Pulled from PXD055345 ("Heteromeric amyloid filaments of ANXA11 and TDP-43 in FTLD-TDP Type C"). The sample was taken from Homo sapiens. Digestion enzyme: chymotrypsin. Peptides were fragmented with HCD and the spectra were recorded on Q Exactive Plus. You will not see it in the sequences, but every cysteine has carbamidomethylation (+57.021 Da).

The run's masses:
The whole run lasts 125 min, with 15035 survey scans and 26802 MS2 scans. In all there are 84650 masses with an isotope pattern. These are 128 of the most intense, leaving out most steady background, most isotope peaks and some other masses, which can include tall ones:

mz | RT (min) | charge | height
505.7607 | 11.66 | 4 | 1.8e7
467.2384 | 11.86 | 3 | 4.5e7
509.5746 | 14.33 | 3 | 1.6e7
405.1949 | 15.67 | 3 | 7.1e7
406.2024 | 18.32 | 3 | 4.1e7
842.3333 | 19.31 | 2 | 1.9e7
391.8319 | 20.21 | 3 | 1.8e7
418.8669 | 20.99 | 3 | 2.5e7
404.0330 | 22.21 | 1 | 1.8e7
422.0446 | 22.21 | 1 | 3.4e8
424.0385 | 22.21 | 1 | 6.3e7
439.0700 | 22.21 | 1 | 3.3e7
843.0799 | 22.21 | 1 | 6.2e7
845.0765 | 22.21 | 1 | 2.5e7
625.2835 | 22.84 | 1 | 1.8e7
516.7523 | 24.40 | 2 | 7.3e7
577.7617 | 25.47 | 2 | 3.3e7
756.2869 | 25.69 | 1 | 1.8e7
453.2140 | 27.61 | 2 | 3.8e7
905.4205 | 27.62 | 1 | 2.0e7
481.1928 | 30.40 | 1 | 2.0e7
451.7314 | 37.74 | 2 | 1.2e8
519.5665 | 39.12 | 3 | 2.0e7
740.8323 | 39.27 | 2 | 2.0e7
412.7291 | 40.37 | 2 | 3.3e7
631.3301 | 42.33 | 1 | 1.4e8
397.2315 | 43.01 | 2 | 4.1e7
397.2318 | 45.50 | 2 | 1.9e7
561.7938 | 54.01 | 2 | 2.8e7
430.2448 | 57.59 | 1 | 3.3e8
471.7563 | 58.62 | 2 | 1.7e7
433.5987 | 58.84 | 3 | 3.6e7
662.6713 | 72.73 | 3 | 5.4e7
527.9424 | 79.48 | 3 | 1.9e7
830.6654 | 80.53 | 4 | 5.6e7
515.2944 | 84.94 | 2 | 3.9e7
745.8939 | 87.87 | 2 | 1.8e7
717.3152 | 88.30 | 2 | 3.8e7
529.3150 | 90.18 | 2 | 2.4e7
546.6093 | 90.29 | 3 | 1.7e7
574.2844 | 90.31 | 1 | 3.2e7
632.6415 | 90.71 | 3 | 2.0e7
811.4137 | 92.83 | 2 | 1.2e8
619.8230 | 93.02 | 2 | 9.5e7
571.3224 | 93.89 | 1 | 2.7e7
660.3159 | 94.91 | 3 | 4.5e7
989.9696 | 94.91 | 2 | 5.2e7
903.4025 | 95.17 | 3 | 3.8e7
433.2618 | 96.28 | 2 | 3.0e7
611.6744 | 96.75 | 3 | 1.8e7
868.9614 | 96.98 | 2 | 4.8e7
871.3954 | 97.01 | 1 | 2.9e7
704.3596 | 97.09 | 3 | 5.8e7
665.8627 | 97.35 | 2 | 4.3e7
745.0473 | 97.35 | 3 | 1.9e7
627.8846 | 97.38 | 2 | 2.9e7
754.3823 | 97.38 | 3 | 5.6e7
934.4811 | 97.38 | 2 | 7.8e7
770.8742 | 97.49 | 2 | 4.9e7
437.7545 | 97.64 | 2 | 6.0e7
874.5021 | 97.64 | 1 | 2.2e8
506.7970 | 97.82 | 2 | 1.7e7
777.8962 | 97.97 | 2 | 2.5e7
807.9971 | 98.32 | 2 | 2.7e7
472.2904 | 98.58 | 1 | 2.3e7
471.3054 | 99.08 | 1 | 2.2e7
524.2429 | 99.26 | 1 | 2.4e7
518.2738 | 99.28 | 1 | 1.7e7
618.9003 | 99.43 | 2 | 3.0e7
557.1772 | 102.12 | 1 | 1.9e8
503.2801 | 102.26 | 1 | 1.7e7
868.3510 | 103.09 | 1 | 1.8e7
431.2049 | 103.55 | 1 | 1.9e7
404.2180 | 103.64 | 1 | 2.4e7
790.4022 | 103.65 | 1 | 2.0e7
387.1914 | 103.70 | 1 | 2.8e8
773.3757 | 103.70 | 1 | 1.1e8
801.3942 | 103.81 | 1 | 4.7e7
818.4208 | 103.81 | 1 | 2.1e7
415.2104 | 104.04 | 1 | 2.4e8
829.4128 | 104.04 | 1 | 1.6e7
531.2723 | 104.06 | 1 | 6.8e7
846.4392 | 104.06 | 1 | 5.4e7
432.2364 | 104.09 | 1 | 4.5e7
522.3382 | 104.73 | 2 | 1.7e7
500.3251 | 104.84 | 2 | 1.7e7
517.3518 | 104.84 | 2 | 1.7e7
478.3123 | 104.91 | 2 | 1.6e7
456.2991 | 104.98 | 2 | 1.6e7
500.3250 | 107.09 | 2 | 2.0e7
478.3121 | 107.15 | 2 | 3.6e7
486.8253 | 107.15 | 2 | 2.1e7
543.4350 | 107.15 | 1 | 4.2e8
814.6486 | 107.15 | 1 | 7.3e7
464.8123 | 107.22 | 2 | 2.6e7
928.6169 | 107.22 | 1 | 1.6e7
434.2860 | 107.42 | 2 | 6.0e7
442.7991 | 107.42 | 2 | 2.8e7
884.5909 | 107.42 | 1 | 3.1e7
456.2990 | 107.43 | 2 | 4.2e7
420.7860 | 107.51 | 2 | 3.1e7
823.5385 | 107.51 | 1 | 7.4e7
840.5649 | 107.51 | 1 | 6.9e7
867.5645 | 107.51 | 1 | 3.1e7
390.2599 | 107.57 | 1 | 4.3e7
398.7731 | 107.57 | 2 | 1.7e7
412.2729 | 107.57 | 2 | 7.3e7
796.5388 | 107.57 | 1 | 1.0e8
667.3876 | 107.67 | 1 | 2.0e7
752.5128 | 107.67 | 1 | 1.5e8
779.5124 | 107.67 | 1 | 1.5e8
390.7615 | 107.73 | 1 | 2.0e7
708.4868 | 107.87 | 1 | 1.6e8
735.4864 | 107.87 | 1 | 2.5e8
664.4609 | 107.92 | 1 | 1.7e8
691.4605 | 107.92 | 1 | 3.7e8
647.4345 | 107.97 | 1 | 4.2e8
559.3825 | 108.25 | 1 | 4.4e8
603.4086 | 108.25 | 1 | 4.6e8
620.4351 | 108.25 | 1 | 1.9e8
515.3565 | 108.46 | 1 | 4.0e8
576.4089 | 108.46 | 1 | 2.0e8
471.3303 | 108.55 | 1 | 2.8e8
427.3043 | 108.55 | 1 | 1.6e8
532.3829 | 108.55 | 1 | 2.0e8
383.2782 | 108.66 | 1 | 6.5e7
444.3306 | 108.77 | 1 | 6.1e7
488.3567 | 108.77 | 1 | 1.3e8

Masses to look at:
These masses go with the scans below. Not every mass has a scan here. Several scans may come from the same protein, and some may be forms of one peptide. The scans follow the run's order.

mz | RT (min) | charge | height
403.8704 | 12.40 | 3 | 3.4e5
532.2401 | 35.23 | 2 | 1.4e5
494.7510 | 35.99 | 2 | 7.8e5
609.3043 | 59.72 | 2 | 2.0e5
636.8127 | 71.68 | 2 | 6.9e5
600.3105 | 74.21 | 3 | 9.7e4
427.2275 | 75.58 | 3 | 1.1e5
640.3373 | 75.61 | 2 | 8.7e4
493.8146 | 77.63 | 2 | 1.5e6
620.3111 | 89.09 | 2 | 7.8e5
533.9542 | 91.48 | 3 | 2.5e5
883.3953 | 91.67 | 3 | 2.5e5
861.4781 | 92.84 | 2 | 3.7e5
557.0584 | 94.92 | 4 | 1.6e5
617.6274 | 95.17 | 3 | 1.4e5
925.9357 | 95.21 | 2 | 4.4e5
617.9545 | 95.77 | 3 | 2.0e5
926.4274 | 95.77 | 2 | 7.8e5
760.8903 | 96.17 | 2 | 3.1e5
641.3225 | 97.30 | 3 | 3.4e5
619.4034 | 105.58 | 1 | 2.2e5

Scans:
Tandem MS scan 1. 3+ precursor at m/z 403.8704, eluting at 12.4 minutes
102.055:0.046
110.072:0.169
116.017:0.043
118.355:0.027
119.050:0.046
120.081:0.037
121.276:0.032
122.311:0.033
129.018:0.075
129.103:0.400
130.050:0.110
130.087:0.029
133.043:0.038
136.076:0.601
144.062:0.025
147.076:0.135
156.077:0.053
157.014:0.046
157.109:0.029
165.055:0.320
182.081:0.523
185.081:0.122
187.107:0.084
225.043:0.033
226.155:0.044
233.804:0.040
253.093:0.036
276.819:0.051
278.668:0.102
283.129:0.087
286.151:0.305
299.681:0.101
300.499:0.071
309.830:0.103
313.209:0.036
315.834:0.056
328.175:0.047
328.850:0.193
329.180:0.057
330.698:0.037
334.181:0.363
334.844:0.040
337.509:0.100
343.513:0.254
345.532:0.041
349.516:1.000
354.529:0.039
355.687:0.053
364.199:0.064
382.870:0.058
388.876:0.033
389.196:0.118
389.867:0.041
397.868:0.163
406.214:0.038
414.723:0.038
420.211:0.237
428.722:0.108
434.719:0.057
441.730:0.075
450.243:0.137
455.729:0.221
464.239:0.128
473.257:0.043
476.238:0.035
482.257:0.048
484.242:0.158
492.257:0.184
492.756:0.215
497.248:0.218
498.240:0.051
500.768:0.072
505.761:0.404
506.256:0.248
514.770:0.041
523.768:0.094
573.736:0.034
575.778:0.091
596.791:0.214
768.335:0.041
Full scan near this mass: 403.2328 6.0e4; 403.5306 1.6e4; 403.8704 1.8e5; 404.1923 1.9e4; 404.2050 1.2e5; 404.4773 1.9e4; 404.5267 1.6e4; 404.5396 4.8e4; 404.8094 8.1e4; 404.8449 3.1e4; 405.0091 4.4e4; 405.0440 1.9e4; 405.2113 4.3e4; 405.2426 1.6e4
Suggested sequence: RREREEATY (99%)
Source protein: Kinesin-like protein KIF1A (KIF1A, Q12756)
Peak identities:
* 136.076 = imm. Y
* 182.081 = y1+
* 505.761 = b8-H2O++
* 506.256 = b8-NH3++
* 420.211 = b6-NH3++
* 455.729 = b7-NH3++
* 397.868 = parent-H2O+++
* 464.239 = b7++
* 428.722 = b6++
* 299.681 = b4++
* 283.129 = y2+
* 364.199 = b5++
* 355.687 = b5-NH3++
* 102.055 = imm. E
* 514.770 = b8++
* 313.209 = b2+
* 157.109 = b2++

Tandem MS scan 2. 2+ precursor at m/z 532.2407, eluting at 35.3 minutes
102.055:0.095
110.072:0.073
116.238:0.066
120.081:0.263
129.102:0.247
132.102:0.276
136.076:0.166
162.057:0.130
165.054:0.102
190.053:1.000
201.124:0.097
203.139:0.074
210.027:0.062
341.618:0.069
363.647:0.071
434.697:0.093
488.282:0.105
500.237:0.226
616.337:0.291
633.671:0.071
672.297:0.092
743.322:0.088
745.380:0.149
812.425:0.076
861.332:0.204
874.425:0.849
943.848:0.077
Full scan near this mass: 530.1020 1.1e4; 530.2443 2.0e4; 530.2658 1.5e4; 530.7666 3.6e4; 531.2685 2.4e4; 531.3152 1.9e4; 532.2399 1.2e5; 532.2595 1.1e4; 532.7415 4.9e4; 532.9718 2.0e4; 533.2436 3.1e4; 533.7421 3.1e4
Suggested sequence: [+42.0106]-M[+15.9949]EEQREAL (99%)
Source protein: Fibronectin type III and SPRY domain-containing protein 1 (FSD1, Q9BTV5)
Peak identities:
* 190.053 = b1+
* 874.425 = y7+
* 616.337 = y5+
* 132.102 = y1+
* 500.237 = parent-CH4SO++
* 861.332 = b6+
* 745.380 = y6+
* 162.057 = a1+
* 488.282 = y4+
* 102.055 = imm. E
* 203.139 = y2+

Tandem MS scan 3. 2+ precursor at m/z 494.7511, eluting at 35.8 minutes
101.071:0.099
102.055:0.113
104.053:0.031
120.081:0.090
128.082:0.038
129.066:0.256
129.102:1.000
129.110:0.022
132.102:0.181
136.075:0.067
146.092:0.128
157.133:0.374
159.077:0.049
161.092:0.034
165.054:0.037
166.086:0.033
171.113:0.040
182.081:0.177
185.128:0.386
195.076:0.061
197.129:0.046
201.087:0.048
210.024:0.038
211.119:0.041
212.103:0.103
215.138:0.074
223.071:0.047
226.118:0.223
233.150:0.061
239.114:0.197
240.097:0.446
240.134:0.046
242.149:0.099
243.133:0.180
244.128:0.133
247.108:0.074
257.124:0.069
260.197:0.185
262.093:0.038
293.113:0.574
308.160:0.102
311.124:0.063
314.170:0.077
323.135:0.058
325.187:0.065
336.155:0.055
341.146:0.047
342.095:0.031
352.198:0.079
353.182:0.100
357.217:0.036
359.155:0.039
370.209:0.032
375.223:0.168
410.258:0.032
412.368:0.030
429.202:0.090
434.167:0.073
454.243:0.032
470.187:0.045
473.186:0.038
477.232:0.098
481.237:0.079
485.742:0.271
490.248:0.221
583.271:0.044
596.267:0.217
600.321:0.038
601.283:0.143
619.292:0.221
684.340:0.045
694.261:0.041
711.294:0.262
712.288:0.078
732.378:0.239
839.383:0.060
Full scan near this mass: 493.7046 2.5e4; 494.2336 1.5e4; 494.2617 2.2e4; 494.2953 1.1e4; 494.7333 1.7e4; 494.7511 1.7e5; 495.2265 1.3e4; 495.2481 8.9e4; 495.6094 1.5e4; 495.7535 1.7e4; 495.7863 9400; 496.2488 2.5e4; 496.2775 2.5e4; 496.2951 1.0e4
Suggested sequence: QQLEDDKL (99%)
Source protein: Band 4.1-like protein 3 (EPB41L3, Q9Y2J2)
Peak identities:
* 240.097 = b2-NH3+
* 485.742 = parent-H2O++
* 711.294 = b6-H2O+
* 732.378 = y6+
* 619.292 = y5+
* 490.248 = y4+
* 596.267 = b5-H2O+
* 239.114 = b2-H2O+
* 260.197 = y2+
* 132.102 = y1+
* 375.223 = y3+
* 601.283 = y5-H2O+
* 102.055 = imm. E
* 353.182 = b3-NH3+
* 101.071 = a1+
* 429.202 = b7++
* 481.237 = b4-H2O+
* 352.198 = b3-H2O+
* 257.124 = b2+
* 839.383 = b7-H2O+
* 359.155 = internal DDK
* 473.186 = internal LEDD
* 370.209 = b3+

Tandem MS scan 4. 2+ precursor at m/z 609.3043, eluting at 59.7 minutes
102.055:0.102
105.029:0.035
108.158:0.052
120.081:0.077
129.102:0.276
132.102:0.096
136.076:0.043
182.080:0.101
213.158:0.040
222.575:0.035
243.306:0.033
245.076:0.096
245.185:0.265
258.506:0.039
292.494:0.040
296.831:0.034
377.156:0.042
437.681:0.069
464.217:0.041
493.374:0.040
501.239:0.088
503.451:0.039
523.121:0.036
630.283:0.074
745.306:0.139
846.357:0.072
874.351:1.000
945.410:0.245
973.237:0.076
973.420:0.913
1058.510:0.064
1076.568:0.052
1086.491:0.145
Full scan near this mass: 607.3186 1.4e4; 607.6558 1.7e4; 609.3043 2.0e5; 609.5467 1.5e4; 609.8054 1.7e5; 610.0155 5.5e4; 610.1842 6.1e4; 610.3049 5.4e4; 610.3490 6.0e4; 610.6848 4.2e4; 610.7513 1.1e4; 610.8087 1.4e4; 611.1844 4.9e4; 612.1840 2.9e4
Suggested sequence: RSEQEDEVLL (99%)
Source protein: Diphosphoinositol polyphosphate phosphohydrolase 2 (NUDT4, Q9NZJ9) (or a close relative)
Peak identities:
* 874.351 = b7+
* 973.420 = b8+
* 245.185 = y2+
* 745.306 = b6+
* 102.055 = imm. E
* 245.076 = internal ED
* 132.102 = y1+
* 501.239 = b4+
* 630.283 = b5+
* 846.357 = a7+
* 437.681 = b7++
* 213.158 = internal VL

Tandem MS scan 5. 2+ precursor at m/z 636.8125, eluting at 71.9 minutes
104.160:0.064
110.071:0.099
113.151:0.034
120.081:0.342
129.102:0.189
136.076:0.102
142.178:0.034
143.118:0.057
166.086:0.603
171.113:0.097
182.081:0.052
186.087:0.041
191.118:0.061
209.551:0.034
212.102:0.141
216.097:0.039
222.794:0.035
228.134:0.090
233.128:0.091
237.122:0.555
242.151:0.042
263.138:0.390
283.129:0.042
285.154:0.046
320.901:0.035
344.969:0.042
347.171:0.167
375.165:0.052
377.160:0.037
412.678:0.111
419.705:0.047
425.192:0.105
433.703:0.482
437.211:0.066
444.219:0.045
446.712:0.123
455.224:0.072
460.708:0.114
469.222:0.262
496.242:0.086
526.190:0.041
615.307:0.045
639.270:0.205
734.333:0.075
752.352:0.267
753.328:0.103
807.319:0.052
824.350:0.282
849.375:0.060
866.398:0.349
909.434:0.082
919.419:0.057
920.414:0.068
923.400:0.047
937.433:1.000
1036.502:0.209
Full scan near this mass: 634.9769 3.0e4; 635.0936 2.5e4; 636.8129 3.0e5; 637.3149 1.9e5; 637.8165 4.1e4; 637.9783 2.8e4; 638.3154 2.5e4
Suggested sequence: IGHESDINAVAF (99%)
Source protein: Guanine nucleotide-binding protein G(I)/G(S)/G(T) subunit beta-2 (GNB2, P62879)
Peak identities:
* 937.433 = b9+
* 166.086 = y1+
* 237.122 = y2+
* 433.703 = b8++
* 866.398 = b8+
* 120.081 = imm. F
* 752.352 = b7+
* 469.222 = b9++
* 1036.502 = b10+
* 639.270 = b6+
* 460.708 = b9-NH3++
* 425.192 = b8-NH3++
* 110.071 = imm. H
* 171.113 = b2+
* 228.134 = internal IN
* 909.434 = a9+
* 920.414 = b9-NH3+
* 437.211 = b4+
* 849.375 = b8-NH3+
* 143.118 = a2+
* 919.419 = b9-H2O+
* 285.154 = internal NAV
* 242.151 = internal AVA
* 186.087 = internal NA

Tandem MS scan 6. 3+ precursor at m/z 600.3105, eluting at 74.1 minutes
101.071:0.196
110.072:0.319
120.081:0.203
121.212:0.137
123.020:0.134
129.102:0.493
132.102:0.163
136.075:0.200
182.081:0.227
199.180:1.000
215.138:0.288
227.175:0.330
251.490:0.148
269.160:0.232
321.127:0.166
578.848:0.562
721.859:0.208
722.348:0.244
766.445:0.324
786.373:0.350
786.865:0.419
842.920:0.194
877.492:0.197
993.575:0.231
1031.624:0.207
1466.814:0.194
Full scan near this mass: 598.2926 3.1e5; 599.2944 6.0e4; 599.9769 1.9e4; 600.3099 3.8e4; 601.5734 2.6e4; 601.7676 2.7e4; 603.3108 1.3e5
Suggested sequence: LLECDSSVQGALQKHL picked at isotope +1 (90%)
Source protein: Iron-sulfur cluster assembly factor IBA57, mitochondrial (IBA57, Q5T440)
Peak identities:
* 199.180 = a2+
* 786.373 = y14++
* 227.175 = b2+
* 766.445 = y7+
* 110.072 = imm. H
* 269.160 = y2+
* 993.575 = y9+
* 721.859 = y13++
* 877.492 = y8-NH3+
* 101.071 = imm. Q
* 842.920 = y15++
* 132.102 = y1+

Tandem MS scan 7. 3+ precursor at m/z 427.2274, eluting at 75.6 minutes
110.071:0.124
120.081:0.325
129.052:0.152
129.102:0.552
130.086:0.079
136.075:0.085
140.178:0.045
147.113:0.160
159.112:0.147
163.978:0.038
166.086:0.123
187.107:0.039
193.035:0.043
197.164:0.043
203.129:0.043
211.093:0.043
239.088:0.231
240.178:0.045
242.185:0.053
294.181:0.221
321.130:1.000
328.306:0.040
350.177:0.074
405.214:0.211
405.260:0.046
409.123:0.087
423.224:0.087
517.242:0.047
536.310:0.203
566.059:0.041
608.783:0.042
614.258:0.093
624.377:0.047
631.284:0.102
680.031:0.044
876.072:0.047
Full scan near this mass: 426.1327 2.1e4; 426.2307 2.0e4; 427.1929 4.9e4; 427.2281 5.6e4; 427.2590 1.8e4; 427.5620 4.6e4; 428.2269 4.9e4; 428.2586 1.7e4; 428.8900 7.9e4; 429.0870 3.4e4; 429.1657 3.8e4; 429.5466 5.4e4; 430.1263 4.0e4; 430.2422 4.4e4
Suggested sequence: KIDCNLLEFK (99%)
Source protein: V-type proton ATPase subunit C 1 (ATP6V1C1, P21283)
Peak identities:
* 129.102 = y1-H2O+
* 120.081 = imm. F
* 294.181 = y2+
* 405.214 = y3-H2O+
* 536.310 = y4+
* 147.113 = y1+
* 631.284 = b5+
* 614.258 = b5-NH3+
* 423.224 = y3+
* 130.086 = y1-NH3+
* 242.185 = b2+
* 517.242 = b4+

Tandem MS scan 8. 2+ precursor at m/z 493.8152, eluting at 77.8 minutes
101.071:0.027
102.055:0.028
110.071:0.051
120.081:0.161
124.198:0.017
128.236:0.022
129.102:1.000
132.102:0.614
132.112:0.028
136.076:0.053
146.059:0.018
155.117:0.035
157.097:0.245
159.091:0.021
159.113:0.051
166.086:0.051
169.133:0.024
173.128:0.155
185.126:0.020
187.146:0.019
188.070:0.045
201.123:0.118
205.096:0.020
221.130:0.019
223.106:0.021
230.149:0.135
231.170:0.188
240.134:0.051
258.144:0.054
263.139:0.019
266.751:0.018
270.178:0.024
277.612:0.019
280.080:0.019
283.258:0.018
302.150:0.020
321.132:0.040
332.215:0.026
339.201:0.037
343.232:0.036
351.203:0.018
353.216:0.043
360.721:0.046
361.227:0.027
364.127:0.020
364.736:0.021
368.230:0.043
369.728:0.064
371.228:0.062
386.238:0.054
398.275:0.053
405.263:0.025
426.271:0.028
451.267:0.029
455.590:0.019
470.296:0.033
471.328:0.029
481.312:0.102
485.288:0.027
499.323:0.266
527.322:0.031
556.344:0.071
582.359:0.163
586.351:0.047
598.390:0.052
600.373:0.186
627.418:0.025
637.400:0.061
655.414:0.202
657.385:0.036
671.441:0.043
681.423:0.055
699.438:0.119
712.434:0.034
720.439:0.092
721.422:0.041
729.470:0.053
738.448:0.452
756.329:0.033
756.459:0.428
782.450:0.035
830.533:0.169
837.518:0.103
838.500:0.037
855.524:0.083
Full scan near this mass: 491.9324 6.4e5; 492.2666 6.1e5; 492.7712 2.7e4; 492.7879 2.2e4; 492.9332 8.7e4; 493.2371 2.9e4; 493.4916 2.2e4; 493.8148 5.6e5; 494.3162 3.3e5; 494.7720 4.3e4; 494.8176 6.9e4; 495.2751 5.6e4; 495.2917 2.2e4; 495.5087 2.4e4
Suggested sequence: GVTKIGVTVL (99%)
Source protein: Carbonyl reductase [NADPH] 1 (CBR1, P16152)
Peak identities:
* 129.102 = a2+
* 132.102 = y1+
* 738.448 = b8-H2O+
* 756.459 = b8+
* 499.323 = b5+
* 157.097 = b2+
* 655.414 = b7+
* 231.170 = y2+
* 830.533 = y8+
* 173.128 = internal VT-CO
* 230.149 = a3+
* 201.123 = internal VT
* 837.518 = b9-H2O+
* 481.312 = b5-H2O+
* 855.524 = b9+
* 556.344 = b6+
* 369.728 = b8-H2O++
* 371.228 = internal IGVT
* 637.400 = b7-H2O+
* 386.238 = b4+
* 258.144 = b3+
* 398.275 = internal KIGV
* 240.134 = b3-H2O+
* 368.230 = b4-H2O+
* 838.500 = b9-NH3+
* 343.232 = internal TKI
* 470.296 = y5-H2O+
* 471.328 = a5+
* 332.215 = y3+
* 627.418 = a7+
* 270.178 = internal IGV

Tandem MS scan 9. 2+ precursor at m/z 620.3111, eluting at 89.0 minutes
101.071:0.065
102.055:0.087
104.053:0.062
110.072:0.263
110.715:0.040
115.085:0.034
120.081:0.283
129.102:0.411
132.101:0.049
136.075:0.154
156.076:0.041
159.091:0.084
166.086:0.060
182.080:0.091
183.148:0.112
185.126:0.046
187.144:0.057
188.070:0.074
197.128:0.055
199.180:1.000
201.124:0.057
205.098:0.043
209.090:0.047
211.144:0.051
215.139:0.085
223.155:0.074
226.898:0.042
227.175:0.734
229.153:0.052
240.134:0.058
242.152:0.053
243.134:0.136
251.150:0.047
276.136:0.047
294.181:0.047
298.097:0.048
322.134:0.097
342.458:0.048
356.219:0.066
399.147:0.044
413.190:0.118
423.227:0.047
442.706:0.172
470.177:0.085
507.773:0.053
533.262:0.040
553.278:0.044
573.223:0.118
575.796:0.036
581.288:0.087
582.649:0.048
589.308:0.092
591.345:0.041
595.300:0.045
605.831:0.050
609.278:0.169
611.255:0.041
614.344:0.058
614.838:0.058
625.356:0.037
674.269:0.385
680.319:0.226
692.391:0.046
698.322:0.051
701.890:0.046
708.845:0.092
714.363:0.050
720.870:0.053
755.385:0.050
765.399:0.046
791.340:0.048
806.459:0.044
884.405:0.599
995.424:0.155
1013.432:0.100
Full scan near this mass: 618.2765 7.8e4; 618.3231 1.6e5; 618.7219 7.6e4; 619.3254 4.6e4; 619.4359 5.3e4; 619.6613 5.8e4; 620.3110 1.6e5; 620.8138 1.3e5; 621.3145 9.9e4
Suggested sequence: LLEPITCHAW (99%)
Source protein: Actin-related protein 2/3 complex subunit 1A (ARPC1A, Q92747)
Peak identities:
* 199.180 = a2+
* 227.175 = b2+
* 884.405 = y7+
* 674.269 = y5+
* 110.072 = imm. H
* 680.319 = internal PITCHA
* 442.706 = y7++
* 609.278 = internal PITCH
* 995.424 = y8-H2O+
* 243.134 = internal LE
* 413.190 = y3+
* 573.223 = y4+
* 183.148 = internal PI-CO
* 1013.432 = y8+
* 102.055 = imm. E
* 215.139 = internal IT
* 470.177 = internal TCHA
* 159.091 = imm. W
* 356.219 = b3+
* 187.144 = internal IT-CO
* 197.128 = internal IT-H2O
* 211.144 = internal PI
* 298.097 = internal CH
* 276.136 = y2+
* 205.098 = y1+

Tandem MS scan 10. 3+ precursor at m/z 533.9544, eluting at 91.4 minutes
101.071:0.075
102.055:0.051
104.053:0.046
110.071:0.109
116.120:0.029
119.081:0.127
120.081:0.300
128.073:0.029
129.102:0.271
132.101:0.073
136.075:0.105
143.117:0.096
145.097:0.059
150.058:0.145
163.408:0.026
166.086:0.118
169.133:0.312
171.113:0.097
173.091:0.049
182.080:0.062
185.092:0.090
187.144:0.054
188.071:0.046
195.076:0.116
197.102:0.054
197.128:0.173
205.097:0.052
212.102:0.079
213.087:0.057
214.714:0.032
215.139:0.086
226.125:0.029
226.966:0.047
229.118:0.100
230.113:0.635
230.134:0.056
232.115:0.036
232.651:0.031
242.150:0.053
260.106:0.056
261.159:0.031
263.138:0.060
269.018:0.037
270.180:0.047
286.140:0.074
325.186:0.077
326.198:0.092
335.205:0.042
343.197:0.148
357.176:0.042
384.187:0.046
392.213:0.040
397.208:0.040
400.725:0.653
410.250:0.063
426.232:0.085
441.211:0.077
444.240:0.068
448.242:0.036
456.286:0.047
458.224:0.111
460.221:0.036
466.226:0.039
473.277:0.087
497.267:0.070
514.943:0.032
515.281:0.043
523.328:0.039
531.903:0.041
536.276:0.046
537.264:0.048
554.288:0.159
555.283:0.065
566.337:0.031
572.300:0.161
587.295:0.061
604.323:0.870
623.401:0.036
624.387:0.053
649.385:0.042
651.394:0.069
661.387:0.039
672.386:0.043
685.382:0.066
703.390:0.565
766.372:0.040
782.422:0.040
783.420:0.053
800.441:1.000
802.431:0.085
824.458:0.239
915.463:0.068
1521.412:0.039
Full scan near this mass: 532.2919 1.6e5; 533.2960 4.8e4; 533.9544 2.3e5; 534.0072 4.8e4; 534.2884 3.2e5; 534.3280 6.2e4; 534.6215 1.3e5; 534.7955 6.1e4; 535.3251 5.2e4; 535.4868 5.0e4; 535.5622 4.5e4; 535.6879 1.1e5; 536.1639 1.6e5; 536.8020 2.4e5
Suggested sequence: TQITAGLDPVGRIQM (99%)
Source protein: Guanine nucleotide-binding protein G(I)/G(S)/G(T) subunit beta-2 (GNB2, P62879)
Peak identities:
* 800.441 = y7+
* 604.323 = y5+
* 400.725 = y7++
* 230.113 = b2+
* 703.390 = y6+
* 169.133 = internal PV-CO
* 197.128 = internal PV
* 572.300 = b6+
* 554.288 = b6-H2O+
* 343.197 = b3+
* 150.058 = y1+
* 229.118 = internal LD
* 171.113 = internal GL
* 143.117 = internal GL-CO
* 215.139 = internal IT
* 426.232 = b4-H2O+
* 212.102 = b2-H2O+
* 325.186 = b3-H2O+
* 101.071 = imm. Q
* 286.140 = internal GLD
* 497.267 = b5-H2O+
* 651.394 = internal PVGRIQ
* 915.463 = y8+
* 444.240 = b4+
* 685.382 = b7+
* 410.250 = internal PVGR
* 587.295 = y5-NH3+
* 145.097 = internal TA-CO
* 213.087 = b2-NH3+
* 260.106 = y2-H2O+
* 187.144 = internal IT-CO
* 242.150 = internal QI
* 783.420 = y7-NH3+
* 173.091 = internal TA
* 104.053 = imm. M
* 515.281 = b5+
* 357.176 = internal AGLD
* 392.213 = y7-NH3++

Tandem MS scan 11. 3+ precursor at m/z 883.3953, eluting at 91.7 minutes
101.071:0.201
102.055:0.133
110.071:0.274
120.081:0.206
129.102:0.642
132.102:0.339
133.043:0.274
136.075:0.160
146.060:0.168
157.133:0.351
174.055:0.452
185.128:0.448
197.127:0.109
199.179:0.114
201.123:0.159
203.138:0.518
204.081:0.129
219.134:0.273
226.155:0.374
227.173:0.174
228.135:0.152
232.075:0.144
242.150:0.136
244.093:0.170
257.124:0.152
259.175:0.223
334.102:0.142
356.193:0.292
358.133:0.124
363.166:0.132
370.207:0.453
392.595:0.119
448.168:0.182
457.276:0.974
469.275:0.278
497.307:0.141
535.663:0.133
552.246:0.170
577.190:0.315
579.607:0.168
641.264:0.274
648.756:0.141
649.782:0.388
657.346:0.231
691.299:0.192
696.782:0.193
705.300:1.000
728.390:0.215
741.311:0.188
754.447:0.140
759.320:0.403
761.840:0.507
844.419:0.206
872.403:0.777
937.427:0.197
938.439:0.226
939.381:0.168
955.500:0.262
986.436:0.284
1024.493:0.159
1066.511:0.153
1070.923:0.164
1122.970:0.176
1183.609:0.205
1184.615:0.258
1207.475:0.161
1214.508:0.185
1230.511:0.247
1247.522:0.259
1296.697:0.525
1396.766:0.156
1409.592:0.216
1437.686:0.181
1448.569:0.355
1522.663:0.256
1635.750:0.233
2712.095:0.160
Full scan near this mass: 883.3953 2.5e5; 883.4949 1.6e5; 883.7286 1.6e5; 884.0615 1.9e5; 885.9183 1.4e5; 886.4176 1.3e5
Suggested sequence: LSCCRFLDDNQIITSSGDTTCAL picked at isotope +1 (90%)
Source protein: Guanine nucleotide-binding protein G(I)/G(S)/G(T) subunit beta-2 (GNB2, P62879)
Peak identities:
* 705.300 = b11++
* 203.138 = y2+
* 761.840 = b12++
* 185.128 = y2-H2O+
* 132.102 = y1+
* 356.193 = internal NQI
* 469.275 = internal NQII
* 641.264 = b10++
* 133.043 = imm. C(cam)
* 1522.663 = b12+
* 1635.750 = b13+
* 938.439 = b7+ 13C
* 1409.592 = b11+
* 120.081 = imm. F
* 101.071 = imm. Q
* 937.427 = b7+
* 696.782 = b11-NH3++
* 1214.508 = b21-NH3++
* 201.123 = b2+
* 363.166 = y3+
* 358.133 = internal DNQ

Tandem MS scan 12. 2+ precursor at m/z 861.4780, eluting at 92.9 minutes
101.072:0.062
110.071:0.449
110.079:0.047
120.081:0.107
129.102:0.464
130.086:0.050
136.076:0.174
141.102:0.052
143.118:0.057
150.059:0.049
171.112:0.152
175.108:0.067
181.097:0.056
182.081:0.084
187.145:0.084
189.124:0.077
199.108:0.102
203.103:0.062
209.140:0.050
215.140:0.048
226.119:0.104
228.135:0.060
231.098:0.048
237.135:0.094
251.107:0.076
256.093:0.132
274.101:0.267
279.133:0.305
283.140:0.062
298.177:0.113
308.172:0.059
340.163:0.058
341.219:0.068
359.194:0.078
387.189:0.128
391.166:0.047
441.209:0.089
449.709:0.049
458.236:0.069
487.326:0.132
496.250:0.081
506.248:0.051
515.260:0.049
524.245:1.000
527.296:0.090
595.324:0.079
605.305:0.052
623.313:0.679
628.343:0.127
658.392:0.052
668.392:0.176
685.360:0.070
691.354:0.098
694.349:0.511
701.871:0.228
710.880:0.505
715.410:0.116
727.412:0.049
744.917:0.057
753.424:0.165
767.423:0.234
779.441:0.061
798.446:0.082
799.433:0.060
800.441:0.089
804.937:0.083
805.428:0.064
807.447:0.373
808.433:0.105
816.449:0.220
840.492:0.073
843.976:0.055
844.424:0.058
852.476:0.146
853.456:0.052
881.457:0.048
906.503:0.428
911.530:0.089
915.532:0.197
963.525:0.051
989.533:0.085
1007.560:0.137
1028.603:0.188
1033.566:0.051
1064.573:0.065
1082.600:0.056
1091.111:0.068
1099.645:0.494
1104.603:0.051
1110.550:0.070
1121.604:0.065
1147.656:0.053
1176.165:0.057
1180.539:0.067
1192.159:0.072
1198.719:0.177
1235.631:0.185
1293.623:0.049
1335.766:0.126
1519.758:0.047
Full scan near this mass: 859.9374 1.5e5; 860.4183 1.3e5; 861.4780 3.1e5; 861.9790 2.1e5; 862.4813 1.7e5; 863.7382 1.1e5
Suggested sequence: [+42.0106]-SSGIHVALVTGGNKGIGL (99%)
Source protein: Carbonyl reductase [NADPH] 1 (CBR1, P16152)
Peak identities:
* 524.245 = b5+
* 623.313 = b6+
* 694.349 = b7+
* 710.880 = b15++
* 1099.645 = y12+
* 110.071 = imm. H
* 906.503 = b9+
* 807.447 = b8+
* 274.101 = b3+
* 767.423 = b16++
* 701.871 = b15-H2O++
* 816.449 = y9+
* 915.532 = y10+
* 1028.603 = y11+
* 1235.631 = b13+
* 1198.719 = y13+
* 668.392 = y14++
* 171.112 = y2-H2O+
* 852.476 = parent-H2O++
* 1007.560 = b10+
* 487.326 = y5+
* 256.093 = b3-H2O+
* 387.189 = b4+
* 1335.766 = y14+
* 715.410 = y8+
* 237.135 = internal HV
* 989.533 = b10-H2O+
* 798.446 = y9-H2O+
* 496.250 = a5+
* 595.324 = a6+
* 359.194 = a4+
* 189.124 = y2+
* 341.219 = y4-H2O+
* 1064.573 = b11+
* 1121.604 = b12+
* 779.441 = a8+
* 799.433 = y9-NH3+
* 228.135 = internal GIG
* 308.172 = internal GIH
* 744.917 = y16-NH3++
* 1082.600 = y12-NH3+
* 605.305 = b6-H2O+
* 658.392 = y7+
* 209.140 = internal HV-CO

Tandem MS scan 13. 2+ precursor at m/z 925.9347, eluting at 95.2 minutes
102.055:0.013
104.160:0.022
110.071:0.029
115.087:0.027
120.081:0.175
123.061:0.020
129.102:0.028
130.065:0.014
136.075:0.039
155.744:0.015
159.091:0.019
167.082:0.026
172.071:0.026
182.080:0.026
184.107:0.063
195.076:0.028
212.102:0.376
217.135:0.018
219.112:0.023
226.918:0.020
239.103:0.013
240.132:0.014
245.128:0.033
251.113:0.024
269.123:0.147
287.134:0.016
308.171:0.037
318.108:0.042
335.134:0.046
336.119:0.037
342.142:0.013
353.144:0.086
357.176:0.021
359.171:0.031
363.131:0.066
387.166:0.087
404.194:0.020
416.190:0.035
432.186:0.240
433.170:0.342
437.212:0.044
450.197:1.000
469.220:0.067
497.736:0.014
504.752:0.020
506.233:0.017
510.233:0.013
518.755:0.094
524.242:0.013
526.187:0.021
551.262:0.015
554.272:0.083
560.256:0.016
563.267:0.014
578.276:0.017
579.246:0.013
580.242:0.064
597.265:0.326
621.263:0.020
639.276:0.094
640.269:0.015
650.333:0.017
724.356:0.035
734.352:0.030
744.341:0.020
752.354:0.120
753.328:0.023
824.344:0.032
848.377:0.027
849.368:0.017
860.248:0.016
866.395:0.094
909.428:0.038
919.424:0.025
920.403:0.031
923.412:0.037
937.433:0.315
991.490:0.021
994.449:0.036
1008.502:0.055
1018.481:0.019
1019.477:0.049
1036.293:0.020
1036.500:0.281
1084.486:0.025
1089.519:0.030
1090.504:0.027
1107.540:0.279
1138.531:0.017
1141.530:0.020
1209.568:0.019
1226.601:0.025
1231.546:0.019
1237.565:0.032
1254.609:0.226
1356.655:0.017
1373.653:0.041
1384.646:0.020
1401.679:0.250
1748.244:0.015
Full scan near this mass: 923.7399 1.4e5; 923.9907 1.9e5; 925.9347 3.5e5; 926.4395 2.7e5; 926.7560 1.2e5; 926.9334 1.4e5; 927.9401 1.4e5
Against scan 5, the neutral mass is about 578.24 Da heavier. The peaks in common include scan 5's b4+, b6+, b7+, b8+, b9+, b9++ and b10+.
Suggested sequence: IGHESDINAVAFFPNGY (99%)
Source protein: Guanine nucleotide-binding protein G(I)/G(S)/G(T) subunit beta-2 (GNB2, P62879)
Peak identities:
* 450.197 = y4+
* 212.102 = internal PN
* 433.170 = y4-NH3+
* 597.265 = y5+
* 937.433 = b9+
* 1036.500 = b10+
* 1107.540 = b11+
* 1401.679 = b13+
* 432.186 = y4-H2O+
* 1254.609 = b12+
* 120.081 = imm. F
* 269.123 = internal PNG
* 752.354 = b7+
* 639.276 = b6+
* 866.395 = b8+
* 518.755 = b10++
* 353.144 = y3+
* 554.272 = b11++
* 469.220 = b9++
* 580.242 = y5-NH3+
* 184.107 = internal PN-CO
* 1008.502 = a10+
* 1019.477 = b10-NH3+
* 335.134 = y3-H2O+
* 437.212 = b4+
* 136.075 = imm. Y
* 336.119 = y3-NH3+
* 308.171 = b3+
* 724.356 = a7+
* 416.190 = internal FPNG
* 245.128 = internal FP
* 359.171 = internal FPN
* 920.403 = b9-NH3+
* 734.352 = b7-H2O+
* 1089.519 = b11-H2O+
* 110.071 = imm. H
* 1090.504 = b11-NH3+
* 172.071 = internal NG
* 182.080 = y1+
* 919.424 = b9-H2O+
* 219.112 = internal AF
* 621.263 = b6-H2O+
* 1384.646 = b13-NH3+
* 217.135 = internal FP-CO
* 506.233 = b5-H2O+
* 849.368 = b8-NH3+
* 239.103 = y2+
* 102.055 = imm. E
* 524.242 = b5+

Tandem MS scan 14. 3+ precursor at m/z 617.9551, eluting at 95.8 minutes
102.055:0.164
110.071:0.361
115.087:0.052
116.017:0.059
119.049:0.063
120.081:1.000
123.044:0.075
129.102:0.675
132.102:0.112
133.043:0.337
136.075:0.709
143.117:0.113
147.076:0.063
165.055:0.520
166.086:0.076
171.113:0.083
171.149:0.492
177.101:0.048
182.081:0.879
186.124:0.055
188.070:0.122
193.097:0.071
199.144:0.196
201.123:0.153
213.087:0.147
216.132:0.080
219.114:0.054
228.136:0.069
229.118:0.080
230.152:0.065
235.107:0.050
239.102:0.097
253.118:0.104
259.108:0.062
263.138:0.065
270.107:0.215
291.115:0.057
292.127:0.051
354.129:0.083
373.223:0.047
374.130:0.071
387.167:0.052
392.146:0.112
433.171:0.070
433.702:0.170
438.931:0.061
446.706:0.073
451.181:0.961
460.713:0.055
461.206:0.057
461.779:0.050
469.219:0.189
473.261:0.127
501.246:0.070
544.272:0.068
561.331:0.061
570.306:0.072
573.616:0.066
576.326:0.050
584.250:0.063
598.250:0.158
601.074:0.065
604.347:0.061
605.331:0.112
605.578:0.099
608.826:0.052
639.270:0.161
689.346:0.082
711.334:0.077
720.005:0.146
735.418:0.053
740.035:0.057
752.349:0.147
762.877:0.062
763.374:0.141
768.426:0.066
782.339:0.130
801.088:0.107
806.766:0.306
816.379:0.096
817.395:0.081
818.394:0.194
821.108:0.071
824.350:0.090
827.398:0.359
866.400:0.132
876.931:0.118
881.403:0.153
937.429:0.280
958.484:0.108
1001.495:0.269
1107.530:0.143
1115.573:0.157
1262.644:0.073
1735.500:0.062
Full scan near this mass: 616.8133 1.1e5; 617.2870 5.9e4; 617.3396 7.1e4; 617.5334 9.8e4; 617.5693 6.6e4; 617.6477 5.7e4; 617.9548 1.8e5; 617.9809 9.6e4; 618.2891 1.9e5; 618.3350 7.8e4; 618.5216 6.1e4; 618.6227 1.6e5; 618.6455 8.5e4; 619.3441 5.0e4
Against scan 13, this peptide measures about 0.99 Da heavier. Shared peaks include that scan's b6+, b7+, b8+, b9+, b9++, b11+, y1+ and y2+. Shifted by that mass: scan 13's y3+ to 354.129, y4+ to 451.181, y5+ to 598.250.
Suggested sequence: IGHESDINAVAFFPN[+0.9840]GY (98%)
Source protein: Guanine nucleotide-binding protein G(I)/G(S)/G(T) subunit beta-2 (GNB2, P62879)
Peak identities:
* 120.081 = imm. F
* 451.181 = y4+
* 182.081 = y1+
* 136.075 = imm. Y
* 110.071 = imm. H
* 937.429 = b9+
* 270.107 = internal PN[+0.9840]G
* 469.219 = b9++
* 433.702 = b8++
* 102.055 = imm. E
* 639.270 = b6+
* 598.250 = y5+
* 752.349 = b7+
* 1107.530 = b11+
* 866.400 = b8+
* 143.117 = a2+
* 239.102 = y2+
* 354.129 = y3+
* 171.113 = b2+
* 433.171 = y4-H2O+
* 460.713 = b9-NH3++
* 219.114 = b4++

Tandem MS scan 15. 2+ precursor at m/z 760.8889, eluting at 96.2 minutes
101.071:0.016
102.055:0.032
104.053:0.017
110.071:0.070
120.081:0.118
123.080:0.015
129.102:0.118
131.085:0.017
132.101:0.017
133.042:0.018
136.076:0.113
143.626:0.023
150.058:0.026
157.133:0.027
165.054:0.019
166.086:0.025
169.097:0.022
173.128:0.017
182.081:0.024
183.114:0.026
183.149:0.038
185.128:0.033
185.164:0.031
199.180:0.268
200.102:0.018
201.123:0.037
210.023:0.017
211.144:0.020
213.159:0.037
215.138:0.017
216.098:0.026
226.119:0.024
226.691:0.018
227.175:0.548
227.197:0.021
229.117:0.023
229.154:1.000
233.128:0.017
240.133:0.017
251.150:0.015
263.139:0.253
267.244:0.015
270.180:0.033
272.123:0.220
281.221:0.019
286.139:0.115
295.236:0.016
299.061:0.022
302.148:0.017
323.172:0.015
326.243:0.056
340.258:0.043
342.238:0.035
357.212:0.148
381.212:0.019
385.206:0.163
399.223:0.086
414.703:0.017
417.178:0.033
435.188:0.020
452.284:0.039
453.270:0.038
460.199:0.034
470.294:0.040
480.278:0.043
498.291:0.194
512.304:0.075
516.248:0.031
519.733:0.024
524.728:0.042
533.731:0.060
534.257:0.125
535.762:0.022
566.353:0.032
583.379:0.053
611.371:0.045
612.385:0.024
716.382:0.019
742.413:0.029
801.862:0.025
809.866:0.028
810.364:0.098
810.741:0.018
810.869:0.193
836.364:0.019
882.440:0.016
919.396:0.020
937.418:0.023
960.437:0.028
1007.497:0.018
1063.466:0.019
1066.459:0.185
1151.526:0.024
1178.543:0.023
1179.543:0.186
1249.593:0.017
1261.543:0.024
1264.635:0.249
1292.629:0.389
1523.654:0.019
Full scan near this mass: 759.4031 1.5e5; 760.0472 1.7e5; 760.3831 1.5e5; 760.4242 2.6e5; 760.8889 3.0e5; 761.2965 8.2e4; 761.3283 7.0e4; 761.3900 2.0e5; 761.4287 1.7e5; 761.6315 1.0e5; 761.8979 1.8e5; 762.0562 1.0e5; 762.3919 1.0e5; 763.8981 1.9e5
Suggested sequence: FGTRDVCTELLPL (99%)
Source protein: Carbonyl reductase [NADPH] 1 (CBR1, P16152)
Peak identities:
* 229.154 = y2+
* 1292.629 = b11+
* 1264.635 = a11+
* 1179.543 = b10+
* 1066.459 = b9+
* 120.081 = imm. F
* 533.731 = b9++
* 524.728 = b9-H2O++
* 453.270 = internal ELLP
* 342.238 = y3+
* 102.055 = imm. E
* 566.353 = y5-H2O+
* 937.418 = b8+
* 211.144 = y2-H2O+
* 836.364 = b7+
* 133.042 = imm. C(cam)
* 132.101 = y1+

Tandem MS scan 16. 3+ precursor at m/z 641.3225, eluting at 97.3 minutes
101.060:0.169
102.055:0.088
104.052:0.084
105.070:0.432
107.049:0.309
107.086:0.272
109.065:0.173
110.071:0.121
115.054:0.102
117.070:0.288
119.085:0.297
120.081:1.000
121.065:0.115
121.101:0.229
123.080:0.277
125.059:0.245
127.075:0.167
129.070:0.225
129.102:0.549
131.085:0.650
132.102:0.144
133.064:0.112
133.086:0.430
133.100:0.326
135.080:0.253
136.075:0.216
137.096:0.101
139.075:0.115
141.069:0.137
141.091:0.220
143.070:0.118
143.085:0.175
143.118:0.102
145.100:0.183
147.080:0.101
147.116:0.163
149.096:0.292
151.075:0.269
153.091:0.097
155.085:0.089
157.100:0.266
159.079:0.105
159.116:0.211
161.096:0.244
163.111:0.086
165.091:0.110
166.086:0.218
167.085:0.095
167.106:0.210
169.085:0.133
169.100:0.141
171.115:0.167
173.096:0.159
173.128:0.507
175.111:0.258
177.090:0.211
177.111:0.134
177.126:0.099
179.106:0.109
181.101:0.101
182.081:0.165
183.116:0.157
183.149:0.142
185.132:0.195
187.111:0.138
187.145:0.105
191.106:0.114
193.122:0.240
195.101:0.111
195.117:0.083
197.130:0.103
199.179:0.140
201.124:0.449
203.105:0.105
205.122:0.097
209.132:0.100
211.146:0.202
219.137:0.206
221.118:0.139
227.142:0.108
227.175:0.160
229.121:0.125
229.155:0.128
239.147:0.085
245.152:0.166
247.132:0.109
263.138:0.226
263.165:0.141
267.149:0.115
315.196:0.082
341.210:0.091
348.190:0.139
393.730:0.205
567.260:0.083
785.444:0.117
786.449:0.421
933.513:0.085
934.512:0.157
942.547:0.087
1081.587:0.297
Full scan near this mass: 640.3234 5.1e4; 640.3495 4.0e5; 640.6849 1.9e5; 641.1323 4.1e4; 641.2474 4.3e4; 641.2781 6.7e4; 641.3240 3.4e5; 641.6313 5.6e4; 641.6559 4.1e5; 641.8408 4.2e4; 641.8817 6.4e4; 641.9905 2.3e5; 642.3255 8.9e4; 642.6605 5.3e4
Suggested sequence: not identified

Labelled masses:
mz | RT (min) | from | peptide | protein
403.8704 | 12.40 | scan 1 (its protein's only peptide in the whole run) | RREREEATY | KIF1A (rests on one peptide)
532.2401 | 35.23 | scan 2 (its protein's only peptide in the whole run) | [+42.0106]-M[+15.9949]EEQREAL | FSD1 (rests on one peptide)
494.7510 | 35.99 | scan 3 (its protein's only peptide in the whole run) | QQLEDDKL | EPB41L3 (rests on one peptide)
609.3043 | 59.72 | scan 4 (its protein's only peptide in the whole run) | RSEQEDEVLL | NUDT4 (or a close relative) (rests on one peptide)
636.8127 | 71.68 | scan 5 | IGHESDINAVAF | GNB2
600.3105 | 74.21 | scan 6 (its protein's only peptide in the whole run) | LLECDSSVQGALQKHL picked at isotope +1 | IBA57 (rests on one peptide)
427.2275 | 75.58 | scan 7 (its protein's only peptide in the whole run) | KIDCNLLEFK | ATP6V1C1 (rests on one peptide)
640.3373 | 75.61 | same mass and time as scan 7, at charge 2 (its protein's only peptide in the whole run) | KIDCNLLEFK | ATP6V1C1 (rests on one peptide)
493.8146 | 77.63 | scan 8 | GVTKIGVTVL | CBR1
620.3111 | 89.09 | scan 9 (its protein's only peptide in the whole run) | LLEPITCHAW | ARPC1A (rests on one peptide)
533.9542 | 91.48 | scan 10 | TQITAGLDPVGRIQM | GNB2
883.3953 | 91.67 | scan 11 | LSCCRFLDDNQIITSSGDTTCAL picked at isotope +1 | GNB2
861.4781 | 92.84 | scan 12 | [+42.0106]-SSGIHVALVTGGNKGIGL | CBR1
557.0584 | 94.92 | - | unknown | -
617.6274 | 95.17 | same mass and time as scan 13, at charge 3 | IGHESDINAVAFFPNGY | GNB2
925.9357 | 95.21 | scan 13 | IGHESDINAVAFFPNGY | GNB2
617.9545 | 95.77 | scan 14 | IGHESDINAVAFFPN[+0.9840]GY | GNB2
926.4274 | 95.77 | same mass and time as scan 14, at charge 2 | IGHESDINAVAFFPN[+0.9840]GY | GNB2
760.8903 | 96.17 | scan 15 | FGTRDVCTELLPL | CBR1
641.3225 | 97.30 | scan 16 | unknown | -
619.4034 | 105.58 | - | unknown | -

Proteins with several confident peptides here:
- Scans 5, 10, 11, 13 and 14: 4 peptides of Guanine nucleotide-binding protein G(I)/G(S)/G(T) subunit beta-2 (GNB2, P62879). These scans cover residues 31-45, 146-168 and 223-239 of its 340 residues.
- Scans 8, 12 and 15: 3 peptides of Carbonyl reductase [NADPH] 1 (CBR1, P16152). These scans cover residues 2-19, 116-128 and 195-204 of its 277 residues.